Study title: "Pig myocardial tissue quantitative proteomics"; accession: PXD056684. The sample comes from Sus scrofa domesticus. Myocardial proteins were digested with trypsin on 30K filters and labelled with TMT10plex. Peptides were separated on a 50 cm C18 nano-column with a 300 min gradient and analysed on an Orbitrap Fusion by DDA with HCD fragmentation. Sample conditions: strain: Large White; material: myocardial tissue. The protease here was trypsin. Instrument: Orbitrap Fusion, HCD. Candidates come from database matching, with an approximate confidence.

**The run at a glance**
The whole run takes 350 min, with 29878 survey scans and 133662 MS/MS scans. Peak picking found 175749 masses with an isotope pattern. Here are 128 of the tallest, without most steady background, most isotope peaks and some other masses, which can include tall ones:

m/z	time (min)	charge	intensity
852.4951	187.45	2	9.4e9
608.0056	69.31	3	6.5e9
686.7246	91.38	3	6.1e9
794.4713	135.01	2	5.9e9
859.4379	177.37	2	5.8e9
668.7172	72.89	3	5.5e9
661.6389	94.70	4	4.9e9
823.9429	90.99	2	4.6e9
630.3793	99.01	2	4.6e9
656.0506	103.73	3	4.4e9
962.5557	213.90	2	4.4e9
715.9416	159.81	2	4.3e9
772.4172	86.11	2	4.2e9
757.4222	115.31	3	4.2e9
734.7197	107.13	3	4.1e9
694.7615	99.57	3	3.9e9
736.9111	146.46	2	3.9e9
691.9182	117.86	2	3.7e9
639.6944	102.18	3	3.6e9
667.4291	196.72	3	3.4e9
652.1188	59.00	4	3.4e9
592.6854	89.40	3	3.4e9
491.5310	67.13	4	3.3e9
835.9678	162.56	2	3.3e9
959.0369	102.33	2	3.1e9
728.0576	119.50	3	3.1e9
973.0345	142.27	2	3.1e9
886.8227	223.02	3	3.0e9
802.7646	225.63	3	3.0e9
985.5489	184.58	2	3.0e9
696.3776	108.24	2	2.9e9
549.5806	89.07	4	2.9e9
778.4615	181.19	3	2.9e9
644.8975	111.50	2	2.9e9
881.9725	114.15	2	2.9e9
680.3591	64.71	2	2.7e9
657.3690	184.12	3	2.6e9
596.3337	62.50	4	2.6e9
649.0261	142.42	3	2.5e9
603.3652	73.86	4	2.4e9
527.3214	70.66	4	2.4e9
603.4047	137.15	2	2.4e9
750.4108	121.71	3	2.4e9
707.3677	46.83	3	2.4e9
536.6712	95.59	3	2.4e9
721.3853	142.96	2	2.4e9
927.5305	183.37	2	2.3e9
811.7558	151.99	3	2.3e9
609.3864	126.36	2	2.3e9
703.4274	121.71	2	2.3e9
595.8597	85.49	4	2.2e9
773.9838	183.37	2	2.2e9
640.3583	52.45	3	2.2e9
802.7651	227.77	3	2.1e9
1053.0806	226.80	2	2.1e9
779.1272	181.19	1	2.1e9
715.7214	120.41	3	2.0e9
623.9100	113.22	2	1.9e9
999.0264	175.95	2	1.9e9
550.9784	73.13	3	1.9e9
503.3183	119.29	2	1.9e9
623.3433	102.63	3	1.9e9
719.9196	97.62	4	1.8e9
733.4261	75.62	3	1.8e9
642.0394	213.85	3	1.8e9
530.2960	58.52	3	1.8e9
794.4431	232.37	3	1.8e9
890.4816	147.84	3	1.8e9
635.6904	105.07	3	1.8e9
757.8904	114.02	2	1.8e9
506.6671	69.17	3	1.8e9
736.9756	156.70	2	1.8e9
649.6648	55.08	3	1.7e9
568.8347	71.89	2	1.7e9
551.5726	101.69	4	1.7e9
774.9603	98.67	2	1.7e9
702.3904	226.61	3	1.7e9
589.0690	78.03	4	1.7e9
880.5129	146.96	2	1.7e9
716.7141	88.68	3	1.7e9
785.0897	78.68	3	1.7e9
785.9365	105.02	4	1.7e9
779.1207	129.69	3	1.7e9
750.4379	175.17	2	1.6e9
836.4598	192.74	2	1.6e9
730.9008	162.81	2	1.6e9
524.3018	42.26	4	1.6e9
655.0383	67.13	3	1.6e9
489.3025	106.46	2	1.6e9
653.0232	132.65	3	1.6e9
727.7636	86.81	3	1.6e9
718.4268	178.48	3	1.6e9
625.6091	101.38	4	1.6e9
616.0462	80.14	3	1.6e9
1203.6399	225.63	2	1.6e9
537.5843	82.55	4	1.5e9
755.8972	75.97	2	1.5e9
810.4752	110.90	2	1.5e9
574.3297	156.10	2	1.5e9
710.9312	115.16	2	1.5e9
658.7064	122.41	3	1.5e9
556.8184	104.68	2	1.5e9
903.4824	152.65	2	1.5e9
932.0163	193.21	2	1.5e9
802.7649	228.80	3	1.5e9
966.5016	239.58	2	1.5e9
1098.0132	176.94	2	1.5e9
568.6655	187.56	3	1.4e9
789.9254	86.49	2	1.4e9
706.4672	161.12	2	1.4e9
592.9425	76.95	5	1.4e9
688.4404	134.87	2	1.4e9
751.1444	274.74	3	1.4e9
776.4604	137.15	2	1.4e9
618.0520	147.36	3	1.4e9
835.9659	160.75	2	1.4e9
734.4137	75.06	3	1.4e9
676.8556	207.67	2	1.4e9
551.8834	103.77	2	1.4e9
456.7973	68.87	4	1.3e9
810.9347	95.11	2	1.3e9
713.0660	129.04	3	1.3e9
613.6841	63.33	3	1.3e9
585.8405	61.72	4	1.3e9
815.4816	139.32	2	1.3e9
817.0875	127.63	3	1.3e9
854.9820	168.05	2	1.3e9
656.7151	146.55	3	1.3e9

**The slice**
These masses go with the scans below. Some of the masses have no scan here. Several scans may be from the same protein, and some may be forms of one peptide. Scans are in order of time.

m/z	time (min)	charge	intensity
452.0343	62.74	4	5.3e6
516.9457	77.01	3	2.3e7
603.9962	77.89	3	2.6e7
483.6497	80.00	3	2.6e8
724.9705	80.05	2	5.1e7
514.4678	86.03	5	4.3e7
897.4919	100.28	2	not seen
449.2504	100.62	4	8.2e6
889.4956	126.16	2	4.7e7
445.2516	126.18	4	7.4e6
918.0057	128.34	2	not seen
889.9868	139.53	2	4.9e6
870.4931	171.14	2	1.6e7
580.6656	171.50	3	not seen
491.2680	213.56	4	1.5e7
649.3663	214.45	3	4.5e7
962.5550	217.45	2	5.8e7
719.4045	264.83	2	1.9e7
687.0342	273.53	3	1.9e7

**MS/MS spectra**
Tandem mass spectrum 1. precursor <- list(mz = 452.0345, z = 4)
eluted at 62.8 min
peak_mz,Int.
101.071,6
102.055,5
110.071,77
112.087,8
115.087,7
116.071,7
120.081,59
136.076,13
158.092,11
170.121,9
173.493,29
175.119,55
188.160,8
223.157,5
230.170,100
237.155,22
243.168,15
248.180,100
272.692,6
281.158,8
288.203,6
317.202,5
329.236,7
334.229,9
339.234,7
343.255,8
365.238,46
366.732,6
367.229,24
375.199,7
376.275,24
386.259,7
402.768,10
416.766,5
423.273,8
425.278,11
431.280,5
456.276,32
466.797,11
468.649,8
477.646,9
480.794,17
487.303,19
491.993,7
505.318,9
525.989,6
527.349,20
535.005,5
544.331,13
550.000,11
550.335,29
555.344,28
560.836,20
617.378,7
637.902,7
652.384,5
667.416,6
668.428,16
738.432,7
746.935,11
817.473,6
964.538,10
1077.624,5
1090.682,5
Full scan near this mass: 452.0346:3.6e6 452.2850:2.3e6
Peak assignments:
175.119  y(1)
375.199  y(3)
366.732  y(4)++
423.273  y(5)++
487.303  y(6)++
560.836  y(7)++
617.378  y(8)++
317.202  b(1)
237.155  b(2)++
416.766  b(5)++
480.794  b(6)++
477.646  b(8)+++
158.092  y(1)-NH3
456.276  b(2)-NH3
555.344  b(3)-NH3
668.428  b(4)-NH3
334.229  b(4)-H2O++
101.071  Imm-Q
102.055  Imm-E
112.087  Imm-R-NH3
120.081  Imm-F
230.170  intact tag
Possible peptides: {"(+229.16)-SRVIFQLK(+229.16)AER": 0.99}
From: Myosin-7 (MYH7, P79293)

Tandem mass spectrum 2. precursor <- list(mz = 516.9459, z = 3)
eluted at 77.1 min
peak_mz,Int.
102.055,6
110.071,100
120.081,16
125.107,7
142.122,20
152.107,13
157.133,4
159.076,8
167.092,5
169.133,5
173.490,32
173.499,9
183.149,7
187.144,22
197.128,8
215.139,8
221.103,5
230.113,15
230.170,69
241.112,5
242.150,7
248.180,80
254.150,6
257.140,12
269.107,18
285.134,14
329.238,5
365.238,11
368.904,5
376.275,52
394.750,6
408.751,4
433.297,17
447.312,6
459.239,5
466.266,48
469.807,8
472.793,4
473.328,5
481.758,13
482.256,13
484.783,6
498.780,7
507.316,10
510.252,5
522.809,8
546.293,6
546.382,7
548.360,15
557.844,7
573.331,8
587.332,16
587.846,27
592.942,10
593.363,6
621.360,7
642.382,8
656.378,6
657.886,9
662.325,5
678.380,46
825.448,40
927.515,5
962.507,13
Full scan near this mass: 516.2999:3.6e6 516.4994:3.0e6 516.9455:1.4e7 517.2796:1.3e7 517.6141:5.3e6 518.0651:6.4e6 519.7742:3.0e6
Peak assignments:
376.275  y(1)
507.316  y(2)
621.360  y(3)
678.380  y(4)
825.448  y(5)
962.507  y(6)
481.758  y(6)++
215.139  b(2)
197.128  b(2)-H2O
254.150  b(3)-H2O
187.144  a(2)
230.113  int(TGA)
242.150  int(GAI)
110.071  Imm-H
120.081  Imm-F
230.170  intact tag
482.256  y(6)++ iso1
Possible peptides: {"LTGAIMHFGNMK(+229.16)": 0.99}
From: Myosin-7 (MYH7, P79293)

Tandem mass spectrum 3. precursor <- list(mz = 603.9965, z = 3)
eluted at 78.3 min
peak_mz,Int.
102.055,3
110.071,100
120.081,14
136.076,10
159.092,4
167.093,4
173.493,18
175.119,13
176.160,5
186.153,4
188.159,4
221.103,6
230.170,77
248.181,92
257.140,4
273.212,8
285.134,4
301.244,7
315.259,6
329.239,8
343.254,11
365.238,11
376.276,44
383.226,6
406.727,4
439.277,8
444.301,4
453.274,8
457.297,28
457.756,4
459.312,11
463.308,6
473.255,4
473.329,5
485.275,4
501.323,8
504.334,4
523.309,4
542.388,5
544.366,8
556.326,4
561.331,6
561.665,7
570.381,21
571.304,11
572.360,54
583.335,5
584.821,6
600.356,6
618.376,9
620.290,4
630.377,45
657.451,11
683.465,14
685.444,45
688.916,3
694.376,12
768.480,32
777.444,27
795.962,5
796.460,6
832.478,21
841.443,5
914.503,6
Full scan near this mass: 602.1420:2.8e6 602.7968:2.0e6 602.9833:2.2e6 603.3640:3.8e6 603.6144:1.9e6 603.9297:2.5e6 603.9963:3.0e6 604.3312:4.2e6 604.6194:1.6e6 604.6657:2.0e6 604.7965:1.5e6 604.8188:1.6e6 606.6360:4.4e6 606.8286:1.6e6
Peak assignments:
376.276  y(1)
523.309  y(2)
694.376  y(4)
841.443  y(5)
343.254  b(1)
444.301  b(2)
501.323  b(3)
572.360  b(4)
685.444  b(5)
832.478  b(6)
485.275  b(7)++
459.312  y(2)-CH4SO
630.377  y(4)-CH4SO
777.444  y(5)-CH4SO
914.503  y(6)-CH4SO
768.480  b(6)-CH4SO
315.259  a(1)
473.329  a(3)
544.366  a(4)
657.451  a(5)
110.071  Imm-H
120.081  Imm-F
230.170  intact tag
Possible peptides: {"(+229.16)-LTGAIM(+15.99)HFGNM(+15.99)K(+229.16)": 0.99}
From: Myosin-7 (MYH7, P79293)

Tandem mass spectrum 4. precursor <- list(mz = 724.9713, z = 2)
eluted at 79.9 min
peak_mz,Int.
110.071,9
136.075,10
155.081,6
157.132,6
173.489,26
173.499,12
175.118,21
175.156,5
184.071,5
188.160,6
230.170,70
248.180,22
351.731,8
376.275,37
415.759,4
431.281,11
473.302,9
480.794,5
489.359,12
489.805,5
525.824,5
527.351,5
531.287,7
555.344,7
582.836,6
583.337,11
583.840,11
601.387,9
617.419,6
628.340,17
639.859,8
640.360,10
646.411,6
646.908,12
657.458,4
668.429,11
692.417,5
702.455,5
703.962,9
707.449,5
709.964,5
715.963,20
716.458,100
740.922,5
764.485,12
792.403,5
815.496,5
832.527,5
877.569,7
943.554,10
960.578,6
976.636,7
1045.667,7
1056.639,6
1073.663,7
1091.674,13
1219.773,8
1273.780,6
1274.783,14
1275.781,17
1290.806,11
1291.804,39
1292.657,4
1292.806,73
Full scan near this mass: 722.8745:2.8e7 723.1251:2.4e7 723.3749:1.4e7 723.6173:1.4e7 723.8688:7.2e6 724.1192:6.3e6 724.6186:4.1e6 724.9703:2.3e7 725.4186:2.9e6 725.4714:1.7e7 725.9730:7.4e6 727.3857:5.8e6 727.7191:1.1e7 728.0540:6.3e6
Peak assignments:
376.275  y(1)
489.359  y(2)
617.419  y(3)
764.485  y(4)
877.569  y(5)
976.636  y(6)
473.302  b(2)
832.527  b(5)
960.578  b(6)
480.794  b(6)++
1073.663  b(7)
555.344  b(3)-NH3
668.429  b(4)-NH3
815.496  b(5)-NH3
943.554  b(6)-NH3
1056.639  b(7)-NH3
1045.667  a(7)
715.963  precursor-H2O++
716.458  precursor-NH3++
230.170  intact tag
Possible peptides: {"(+229.16)-SRVIFQLK(+229.16)": 0.99}
From: Myosin-7 (MYH7, P79293)

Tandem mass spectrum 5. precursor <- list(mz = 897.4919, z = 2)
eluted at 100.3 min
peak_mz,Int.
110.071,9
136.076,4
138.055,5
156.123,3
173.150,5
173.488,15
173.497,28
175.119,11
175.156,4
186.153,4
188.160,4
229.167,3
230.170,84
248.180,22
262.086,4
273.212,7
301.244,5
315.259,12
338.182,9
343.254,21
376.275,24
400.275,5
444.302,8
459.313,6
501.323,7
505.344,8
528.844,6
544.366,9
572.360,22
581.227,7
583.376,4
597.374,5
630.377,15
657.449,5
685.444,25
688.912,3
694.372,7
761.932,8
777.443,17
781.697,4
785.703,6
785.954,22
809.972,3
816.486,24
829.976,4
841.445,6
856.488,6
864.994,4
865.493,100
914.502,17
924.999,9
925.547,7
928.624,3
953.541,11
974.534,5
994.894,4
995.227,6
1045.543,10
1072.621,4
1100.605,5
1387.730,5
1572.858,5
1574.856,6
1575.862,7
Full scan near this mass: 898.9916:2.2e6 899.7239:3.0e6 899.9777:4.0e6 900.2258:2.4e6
Relative to scan 3, this peptide measures about 16.00 Da lighter. Shared peaks include that scan's b(1), b(2), b(3), b(4), b(5), y(1), y(4) and y(5). Shifted by that mass: scan 3's b(6) to 816.486.
Peak assignments:
376.275  y(1)
694.372  y(4)
841.445  y(5)
343.254  b(1)
444.302  b(2)
501.323  b(3)
572.360  b(4)
685.444  b(5)
816.486  b(6)
953.541  b(7)
1100.605  b(8)
459.313  y(2)-CH4SO
630.377  y(4)-CH4SO
777.443  y(5)-CH4SO
914.502  y(6)-CH4SO
1045.543  y(7)-CH4SO
1387.730  y(11)-CH4SO
315.259  a(1)
544.366  a(4)
657.449  a(5)
925.547  a(7)
1072.621  a(8)
865.493  precursor-CH4SO++
110.071  Imm-H
230.170  intact tag
Possible peptides: {"(+229.16)-LTGAIMHFGNM(+15.99)K(+229.16)": 0.99}
From: Myosin-7 (MYH7, P79293)

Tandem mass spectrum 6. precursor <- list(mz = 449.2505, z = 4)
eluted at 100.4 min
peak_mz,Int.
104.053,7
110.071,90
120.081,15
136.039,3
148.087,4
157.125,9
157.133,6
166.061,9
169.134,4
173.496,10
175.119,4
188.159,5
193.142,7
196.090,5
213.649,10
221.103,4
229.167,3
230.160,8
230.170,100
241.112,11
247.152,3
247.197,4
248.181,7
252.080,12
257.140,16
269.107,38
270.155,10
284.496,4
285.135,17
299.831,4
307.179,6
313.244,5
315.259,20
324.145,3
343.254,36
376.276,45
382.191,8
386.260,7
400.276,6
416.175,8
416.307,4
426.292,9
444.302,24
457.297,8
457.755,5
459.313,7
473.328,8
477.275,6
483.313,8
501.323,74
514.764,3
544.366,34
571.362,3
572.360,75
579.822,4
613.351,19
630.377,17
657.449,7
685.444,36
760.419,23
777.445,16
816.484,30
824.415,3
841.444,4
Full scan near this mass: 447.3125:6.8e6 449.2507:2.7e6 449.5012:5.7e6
Peak assignments:
376.276  y(1)
841.444  y(5)
343.254  b(1)
444.302  b(2)
501.323  b(3)
572.360  b(4)
685.444  b(5)
816.484  b(6)
477.275  b(7)++
824.415  y(5)-NH3
426.292  b(2)-H2O
483.313  b(3)-H2O
315.259  a(1)
416.307  a(2)
473.328  a(3)
544.366  a(4)
657.449  a(5)
241.112  int(MH-CO)
269.107  int(MH)
382.191  int(IMH)
104.053  Imm-M
110.071  Imm-H
230.170  intact tag
Possible peptides: {"(+229.16)-LTGAIMHYGNMK(+229.16)": 0.55, "(+229.16)-LTGAIMHFGNM(+15.99)K(+229.16)": 0.35}
From: a variant or close relative of Myosin-7 (MYH7, P79293), if the peptide is right

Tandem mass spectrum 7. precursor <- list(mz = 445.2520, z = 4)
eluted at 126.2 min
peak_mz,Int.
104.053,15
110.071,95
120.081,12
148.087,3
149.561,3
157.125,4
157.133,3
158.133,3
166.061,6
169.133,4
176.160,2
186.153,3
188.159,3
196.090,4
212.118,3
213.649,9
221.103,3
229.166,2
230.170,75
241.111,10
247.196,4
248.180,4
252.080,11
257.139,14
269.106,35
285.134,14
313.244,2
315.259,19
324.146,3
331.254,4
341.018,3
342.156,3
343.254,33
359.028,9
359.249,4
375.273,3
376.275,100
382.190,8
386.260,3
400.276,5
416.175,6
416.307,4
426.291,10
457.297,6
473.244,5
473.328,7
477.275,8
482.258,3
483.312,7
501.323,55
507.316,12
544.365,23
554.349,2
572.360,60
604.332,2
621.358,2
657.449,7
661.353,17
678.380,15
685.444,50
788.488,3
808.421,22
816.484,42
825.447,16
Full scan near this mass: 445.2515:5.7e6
Against scan 2, this peptide measures about 229.16 Da heavier. Recurring here: that scan's y(1), y(2), y(3), y(4) and y(5).
Peak assignments:
376.275  y(1)
507.316  y(2)
621.358  y(3)
678.380  y(4)
825.447  y(5)
343.254  b(1)
501.323  b(3)
572.360  b(4)
685.444  b(5)
816.484  b(6)
477.275  b(7)++
359.249  y(1)-NH3
604.332  y(3)-NH3
661.353  y(4)-NH3
808.421  y(5)-NH3
473.244  y(6)-NH3++
426.291  b(2)-H2O
483.312  b(3)-H2O
554.349  b(4)-H2O
315.259  a(1)
416.307  a(2)
473.328  a(3)
544.365  a(4)
657.449  a(5)
788.488  a(6)
241.111  int(MH-CO)
257.139  int(HF-CO)
269.106  int(MH)
285.134  int(HF)
342.156  int(HFG)
382.190  int(IMH)
416.175  int(MHF)
104.053  Imm-M
110.071  Imm-H
120.081  Imm-F
230.170  intact tag
Possible peptides: {"(+229.16)-LTGAIMHFGNMK(+229.16)": 0.99}
From: Myosin-7 (MYH7, P79293)

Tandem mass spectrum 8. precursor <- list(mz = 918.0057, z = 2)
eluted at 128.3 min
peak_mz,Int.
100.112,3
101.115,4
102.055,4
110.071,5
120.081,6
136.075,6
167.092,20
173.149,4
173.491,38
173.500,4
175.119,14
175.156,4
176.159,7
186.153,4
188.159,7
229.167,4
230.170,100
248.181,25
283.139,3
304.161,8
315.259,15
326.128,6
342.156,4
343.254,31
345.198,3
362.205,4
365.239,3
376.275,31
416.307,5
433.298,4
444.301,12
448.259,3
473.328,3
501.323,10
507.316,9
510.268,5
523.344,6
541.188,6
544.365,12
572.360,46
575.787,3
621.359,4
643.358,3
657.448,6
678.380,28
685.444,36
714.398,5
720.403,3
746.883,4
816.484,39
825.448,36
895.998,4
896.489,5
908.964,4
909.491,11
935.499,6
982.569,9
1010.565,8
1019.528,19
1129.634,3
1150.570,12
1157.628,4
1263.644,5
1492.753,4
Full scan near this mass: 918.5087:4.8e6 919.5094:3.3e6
Compared with scan 7, this peptide measures about 57.02 Da heavier. Recurring here: that scan's b(4), b(5), b(6), y(1), y(2), y(3), y(4) and y(5).
Peak assignments:
376.275  y(1)
507.316  y(2)
621.359  y(3)
678.380  y(4)
825.448  y(5)
1019.528  y(6)
510.268  y(6)++
1150.570  y(7)
575.787  y(7)++
1263.644  y(8)
1492.753  y(11)
746.883  y(11)++
343.254  b(1)
444.301  b(2)
501.323  b(3)
572.360  b(4)
685.444  b(5)
816.484  b(6)
1010.565  b(7)
1157.628  b(8)
315.259  a(1)
416.307  a(2)
473.328  a(3)
544.365  a(4)
657.448  a(5)
982.569  a(7)
1129.634  a(8)
909.491  precursor-NH3++
326.128  int(MH(+57.02))
342.156  int(H(+57.02)F)
110.071  Imm-H
120.081  Imm-F
230.170  intact tag
Possible peptides: {"(+229.16)-LTGAIMH(+57.02)FGNMK(+229.16)": 0.90}
From: Myosin-7 (MYH7, P79293)

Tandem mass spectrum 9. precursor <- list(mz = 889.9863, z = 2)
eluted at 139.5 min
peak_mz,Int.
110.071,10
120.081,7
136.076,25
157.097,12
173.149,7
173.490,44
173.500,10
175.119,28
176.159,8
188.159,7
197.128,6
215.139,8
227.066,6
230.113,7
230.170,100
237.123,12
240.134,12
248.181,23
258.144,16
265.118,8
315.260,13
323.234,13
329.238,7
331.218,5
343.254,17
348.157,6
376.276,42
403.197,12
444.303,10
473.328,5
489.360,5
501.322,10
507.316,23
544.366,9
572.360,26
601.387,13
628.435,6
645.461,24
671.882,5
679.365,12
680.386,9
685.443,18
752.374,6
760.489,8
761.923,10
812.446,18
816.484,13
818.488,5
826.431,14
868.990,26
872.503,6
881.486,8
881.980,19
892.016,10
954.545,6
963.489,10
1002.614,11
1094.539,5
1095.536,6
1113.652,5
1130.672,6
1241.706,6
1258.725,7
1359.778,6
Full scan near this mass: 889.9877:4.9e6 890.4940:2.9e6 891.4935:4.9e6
Relative to scan 7, the neutral mass is about 0.98 Da heavier. Shared peaks include scan 7's b(1), b(3), b(4), b(5), b(6), y(1) and y(2). Moved by the same mass: that scan's y(4) to 679.365, y(5) to 826.431.
Peak assignments:
376.276  y(1)
507.316  y(2)
679.365  y(4)
826.431  y(5)
963.489  y(6)
1094.539  y(7)
343.254  b(1)
444.303  b(2)
501.322  b(3)
572.360  b(4)
685.443  b(5)
816.484  b(6)
315.260  a(1)
473.328  a(3)
544.366  a(4)
230.113  int(TGA)
110.071  Imm-H
120.081  Imm-F
230.170  intact tag
1095.536  y(7) iso1
Possible peptides: {"(+229.16)-LTGAIMHFGN(+0.98)MK(+229.16)": 0.95}
From: Myosin-7 (MYH7, P79293)

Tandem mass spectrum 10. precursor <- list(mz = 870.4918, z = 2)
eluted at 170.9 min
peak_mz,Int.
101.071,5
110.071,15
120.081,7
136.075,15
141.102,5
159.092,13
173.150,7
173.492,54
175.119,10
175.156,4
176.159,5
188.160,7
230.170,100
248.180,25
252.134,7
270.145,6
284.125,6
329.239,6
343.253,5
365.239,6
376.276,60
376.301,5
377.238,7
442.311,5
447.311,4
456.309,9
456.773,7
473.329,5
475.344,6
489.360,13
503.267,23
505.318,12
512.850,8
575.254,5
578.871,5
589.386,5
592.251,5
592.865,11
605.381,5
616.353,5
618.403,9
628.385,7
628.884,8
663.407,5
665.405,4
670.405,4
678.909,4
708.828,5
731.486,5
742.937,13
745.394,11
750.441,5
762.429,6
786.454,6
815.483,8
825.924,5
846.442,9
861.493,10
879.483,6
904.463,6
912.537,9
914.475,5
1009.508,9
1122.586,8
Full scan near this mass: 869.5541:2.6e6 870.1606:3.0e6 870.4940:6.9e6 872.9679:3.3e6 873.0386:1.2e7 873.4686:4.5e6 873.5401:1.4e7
Peak assignments:
376.276  y(1)
505.318  y(2)
618.403  y(3)
731.486  y(4)
503.267  b(3)
616.353  b(4)
745.394  b(5)
846.442  b(6)
1009.508  b(7)
1122.586  b(8)
861.493  precursor-H2O++
136.075  Imm-Y
230.170  intact tag
Possible peptides: {"(+229.16)-SADIETYLLEK(+229.16)": 0.99}
From: Myosin-7 (MYH7, P79293) (or a close relative)

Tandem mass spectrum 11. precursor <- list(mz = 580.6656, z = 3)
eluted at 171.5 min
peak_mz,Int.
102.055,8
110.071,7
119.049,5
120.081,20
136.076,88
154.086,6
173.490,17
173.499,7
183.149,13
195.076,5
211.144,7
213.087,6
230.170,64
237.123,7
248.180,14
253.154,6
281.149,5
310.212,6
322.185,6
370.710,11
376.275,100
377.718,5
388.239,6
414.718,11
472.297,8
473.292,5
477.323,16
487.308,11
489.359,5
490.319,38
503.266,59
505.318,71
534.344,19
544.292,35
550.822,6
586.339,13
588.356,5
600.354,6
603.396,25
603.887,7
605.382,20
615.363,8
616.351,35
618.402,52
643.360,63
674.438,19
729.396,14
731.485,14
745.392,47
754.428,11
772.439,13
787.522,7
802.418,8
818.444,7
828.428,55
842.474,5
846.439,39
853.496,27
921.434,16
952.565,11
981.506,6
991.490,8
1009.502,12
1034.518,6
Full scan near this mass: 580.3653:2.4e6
The same neutral mass as scan 10, at another charge. The peaks in common include scan 10's b(4), b(5), b(6), b(7), y(1), y(2), y(3) and y(4).
Peak assignments:
376.275  y(1)
505.318  y(2)
618.402  y(3)
731.485  y(4)
388.239  b(2)
503.266  b(3)
616.351  b(4)
745.392  b(5)
846.439  b(6)
1009.502  b(7)
487.308  y(2)-H2O
828.428  b(6)-H2O
991.490  b(7)-H2O
588.356  a(4)
818.444  a(6)
981.506  a(7)
102.055  Imm-E
136.076  Imm-Y
230.170  intact tag
Possible peptides: {"(+229.16)-SADIETYLLEK(+229.16)": 0.99}
From: Myosin-7 (MYH7, P79293) (or a close relative)

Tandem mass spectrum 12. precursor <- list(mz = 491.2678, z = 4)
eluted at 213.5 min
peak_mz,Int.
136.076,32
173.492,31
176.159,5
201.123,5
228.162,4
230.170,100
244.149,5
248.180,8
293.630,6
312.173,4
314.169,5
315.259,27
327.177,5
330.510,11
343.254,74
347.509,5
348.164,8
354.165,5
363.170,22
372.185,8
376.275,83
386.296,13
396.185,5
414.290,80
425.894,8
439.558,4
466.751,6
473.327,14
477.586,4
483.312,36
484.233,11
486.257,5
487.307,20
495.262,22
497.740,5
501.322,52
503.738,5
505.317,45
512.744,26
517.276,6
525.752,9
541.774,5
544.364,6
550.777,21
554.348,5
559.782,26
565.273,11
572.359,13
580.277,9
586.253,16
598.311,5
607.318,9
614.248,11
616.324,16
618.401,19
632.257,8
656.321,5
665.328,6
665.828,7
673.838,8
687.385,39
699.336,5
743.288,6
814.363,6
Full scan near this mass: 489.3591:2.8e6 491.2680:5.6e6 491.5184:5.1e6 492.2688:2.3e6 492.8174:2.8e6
Peak assignments: none made
Possible peptides: no confident match

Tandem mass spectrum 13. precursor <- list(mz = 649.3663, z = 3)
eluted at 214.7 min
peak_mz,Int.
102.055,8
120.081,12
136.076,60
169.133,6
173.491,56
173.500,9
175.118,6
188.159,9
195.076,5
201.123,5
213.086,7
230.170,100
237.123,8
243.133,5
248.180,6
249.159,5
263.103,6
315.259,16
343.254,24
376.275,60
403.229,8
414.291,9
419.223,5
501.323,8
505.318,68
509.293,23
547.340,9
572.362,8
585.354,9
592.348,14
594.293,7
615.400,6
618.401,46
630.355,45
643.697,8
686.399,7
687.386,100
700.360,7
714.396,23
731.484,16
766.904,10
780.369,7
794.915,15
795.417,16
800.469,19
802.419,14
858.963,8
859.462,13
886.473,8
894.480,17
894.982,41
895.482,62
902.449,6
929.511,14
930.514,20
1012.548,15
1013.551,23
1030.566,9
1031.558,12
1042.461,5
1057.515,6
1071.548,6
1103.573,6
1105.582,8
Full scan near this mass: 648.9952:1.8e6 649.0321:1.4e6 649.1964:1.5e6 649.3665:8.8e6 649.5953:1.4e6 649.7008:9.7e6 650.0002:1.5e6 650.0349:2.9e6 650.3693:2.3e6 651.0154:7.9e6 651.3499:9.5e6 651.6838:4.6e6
Peak assignments: none made
Possible peptides: none found

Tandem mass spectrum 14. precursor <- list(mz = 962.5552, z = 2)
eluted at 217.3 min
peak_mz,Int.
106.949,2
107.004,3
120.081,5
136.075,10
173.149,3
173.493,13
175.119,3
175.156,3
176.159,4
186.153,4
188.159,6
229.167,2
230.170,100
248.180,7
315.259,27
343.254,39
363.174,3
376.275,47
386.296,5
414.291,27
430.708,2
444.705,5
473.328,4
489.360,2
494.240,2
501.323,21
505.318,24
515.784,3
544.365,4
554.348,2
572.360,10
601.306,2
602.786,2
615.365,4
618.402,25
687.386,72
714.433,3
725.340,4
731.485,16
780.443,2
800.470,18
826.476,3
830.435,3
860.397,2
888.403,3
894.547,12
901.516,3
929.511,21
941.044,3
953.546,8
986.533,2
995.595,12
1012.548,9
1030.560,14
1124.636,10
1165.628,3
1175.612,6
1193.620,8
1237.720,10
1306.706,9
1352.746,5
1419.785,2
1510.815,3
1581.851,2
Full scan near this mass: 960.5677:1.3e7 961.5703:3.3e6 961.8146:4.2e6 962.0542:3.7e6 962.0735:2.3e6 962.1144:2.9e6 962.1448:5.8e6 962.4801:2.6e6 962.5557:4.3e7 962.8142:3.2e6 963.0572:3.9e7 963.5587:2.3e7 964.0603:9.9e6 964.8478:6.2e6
Against scan 11, the neutral mass is about 184.12 Da heavier. Shared peaks include that scan's y(1), y(2), y(3) and y(4). Moved by the same mass: scan 11's b(2) to 572.360 (b(4) here), b(3) to 687.386 (b(5) here), b(4) to 800.470 (b(6) here), b(5) to 929.511 (b(7) here), b(6) to 1030.560 (b(8) here).
Peak assignments:
376.275  y(1)
505.318  y(2)
618.402  y(3)
731.485  y(4)
894.547  y(5)
995.595  y(6)
1124.636  y(7)
1237.720  y(8)
1352.746  y(9)
1510.815  y(11)
1581.851  y(12)
343.254  b(1)
414.291  b(2)
501.323  b(3)
572.360  b(4)
687.386  b(5)
800.470  b(6)
929.511  b(7)
1030.560  b(8)
1193.620  b(9)
1306.706  b(10)
1419.785  b(11)
554.348  b(4)-H2O
1012.548  b(8)-H2O
1175.612  b(9)-H2O
315.259  a(1)
386.296  a(2)
473.328  a(3)
544.365  a(4)
901.516  a(7)
1165.628  a(9)
953.546  precursor-H2O++
136.075  Imm-Y
230.170  intact tag
Possible peptides: {"(+229.16)-LASADIETYLLEK(+229.16)": 0.99}
From: Myosin-7 (MYH7, P79293) (or a close relative)

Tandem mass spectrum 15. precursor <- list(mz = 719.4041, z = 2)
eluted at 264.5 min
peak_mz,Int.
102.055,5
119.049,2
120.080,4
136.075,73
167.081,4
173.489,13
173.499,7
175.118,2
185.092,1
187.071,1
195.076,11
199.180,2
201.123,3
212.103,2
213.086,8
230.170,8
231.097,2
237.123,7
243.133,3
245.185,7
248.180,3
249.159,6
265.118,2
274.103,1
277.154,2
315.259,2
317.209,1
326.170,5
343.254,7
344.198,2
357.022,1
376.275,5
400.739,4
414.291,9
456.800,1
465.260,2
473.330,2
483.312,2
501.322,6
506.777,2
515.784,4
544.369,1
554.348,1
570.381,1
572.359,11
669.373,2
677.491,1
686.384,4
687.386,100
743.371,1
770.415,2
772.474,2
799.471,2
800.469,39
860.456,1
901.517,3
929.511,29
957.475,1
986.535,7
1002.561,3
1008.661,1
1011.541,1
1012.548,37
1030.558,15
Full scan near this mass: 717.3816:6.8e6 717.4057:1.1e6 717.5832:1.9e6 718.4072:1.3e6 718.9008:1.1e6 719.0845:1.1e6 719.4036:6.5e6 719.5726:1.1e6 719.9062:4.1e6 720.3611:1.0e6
Against scan 14, the neutral mass is about 486.30 Da lighter. Shared peaks include scan 14's b(1), b(2), b(3), b(4), b(5), b(6), b(7) and b(8). Shifted by that mass: that scan's y(4) to 245.185 (y(2) here).
Peak assignments:
245.185  y(2)
343.254  b(1)
414.291  b(2)
501.322  b(3)
572.359  b(4)
687.386  b(5)
800.469  b(6)
929.511  b(7)
1030.558  b(8)
483.312  b(3)-H2O
554.348  b(4)-H2O
669.373  b(5)-H2O
1012.548  b(8)-H2O
315.259  a(1)
473.330  a(3)
772.474  a(6)
901.517  a(7)
1002.561  a(8)
187.071  int(AD)
213.086  int(ET-H2O)
231.097  int(ET)
237.123  int(TY-CO)
243.133  int(IE)
249.159  int(YL-CO)
265.118  int(TY)
274.103  int(SAD)
277.154  int(YL)
102.055  Imm-E
136.075  Imm-Y
230.170  intact tag
Possible peptides: {"(+229.16)-LASADIETYLL": 0.99}
From: Myosin-7 (MYH7, P79293) (or a close relative)

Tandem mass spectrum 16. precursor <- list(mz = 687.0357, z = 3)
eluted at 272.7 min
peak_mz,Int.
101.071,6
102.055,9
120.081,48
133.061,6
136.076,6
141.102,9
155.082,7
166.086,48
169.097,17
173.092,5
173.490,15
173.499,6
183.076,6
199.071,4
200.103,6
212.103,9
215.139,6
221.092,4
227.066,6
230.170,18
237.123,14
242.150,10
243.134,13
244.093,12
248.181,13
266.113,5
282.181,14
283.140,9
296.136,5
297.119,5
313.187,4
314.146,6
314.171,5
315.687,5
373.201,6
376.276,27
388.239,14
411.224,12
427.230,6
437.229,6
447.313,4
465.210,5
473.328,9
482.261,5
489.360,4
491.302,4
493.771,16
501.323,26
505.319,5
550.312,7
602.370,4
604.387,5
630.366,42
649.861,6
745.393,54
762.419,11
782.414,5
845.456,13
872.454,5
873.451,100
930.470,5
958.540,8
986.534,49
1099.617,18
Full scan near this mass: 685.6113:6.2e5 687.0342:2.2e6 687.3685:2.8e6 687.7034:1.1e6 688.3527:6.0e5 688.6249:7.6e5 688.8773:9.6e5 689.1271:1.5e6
Peak assignments:
166.086  y(1)
237.123  y(2)
388.239  b(2)
501.323  b(3)
630.366  b(4)
745.393  b(5)
873.451  b(6)
986.534  b(7)
1099.617  b(8)
473.328  a(3)
602.370  a(4)
845.456  a(6)
958.540  a(7)
141.102  int(PA-CO)
169.097  int(PA)
200.103  int(QA)
212.103  int(NP)
215.139  int(TL)
242.150  int(QI)
243.134  int(LE)
244.093  int(DQ)
282.181  int(PAL)
283.140  int(ANP)
313.187  int(IQA)
314.146  int(QAN)
314.171  int(ALE)
411.224  int(PALE)
427.230  int(IQAN)
482.261  int(PALEA)
101.071  Imm-Q
102.055  Imm-E
120.081  Imm-F
230.170  intact tag
Possible peptides: {"(+229.16)-GTLEDQIIQANPALEAF": 0.99}
From: Myosin-7 (MYH7, P79293)

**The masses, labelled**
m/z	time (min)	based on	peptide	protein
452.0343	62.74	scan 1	(+229.16)-SRVIFQLK(+229.16)AER	MYH7
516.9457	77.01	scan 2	LTGAIMHFGNMK(+229.16)	MYH7
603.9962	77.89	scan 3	(+229.16)-LTGAIM(+15.99)HFGNM(+15.99)K(+229.16)	MYH7
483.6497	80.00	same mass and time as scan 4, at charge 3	(+229.16)-SRVIFQLK(+229.16)	MYH7
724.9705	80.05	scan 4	(+229.16)-SRVIFQLK(+229.16)	MYH7
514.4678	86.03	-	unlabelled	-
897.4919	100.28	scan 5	(+229.16)-LTGAIMHFGNM(+15.99)K(+229.16)	MYH7
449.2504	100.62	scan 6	(+229.16)-LTGAIMHYGNMK(+229.16) (uncertain)	a variant or close relative of MYH7, if the peptide is right
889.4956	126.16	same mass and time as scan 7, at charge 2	(+229.16)-LTGAIMHFGNMK(+229.16)	MYH7
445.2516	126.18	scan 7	(+229.16)-LTGAIMHFGNMK(+229.16)	MYH7
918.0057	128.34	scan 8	(+229.16)-LTGAIMH(+57.02)FGNMK(+229.16)	MYH7
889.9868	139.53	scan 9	(+229.16)-LTGAIMHFGN(+0.98)MK(+229.16)	MYH7
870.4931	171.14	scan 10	(+229.16)-SADIETYLLEK(+229.16)	MYH7 (or a close relative)
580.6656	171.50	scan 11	(+229.16)-SADIETYLLEK(+229.16)	MYH7 (or a close relative)
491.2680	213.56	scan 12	unlabelled	-
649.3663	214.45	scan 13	unlabelled	-
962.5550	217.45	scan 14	(+229.16)-LASADIETYLLEK(+229.16)	MYH7 (or a close relative)
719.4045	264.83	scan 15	(+229.16)-LASADIETYLL	MYH7 (or a close relative)
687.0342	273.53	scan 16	(+229.16)-GTLEDQIIQANPALEAF	MYH7

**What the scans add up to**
- Scans 1, 2, 3, 4, 5, 7, 8, 9, 10, 11, 14, 15 and 16: 7 peptides of Myosin-7 (MYH7, P79293). These scans cover residues 214-230, 258-281 and 352-363 of its 1935 residues. 3 of the peptides could also come from a close relative. Scan 6 may belong here too.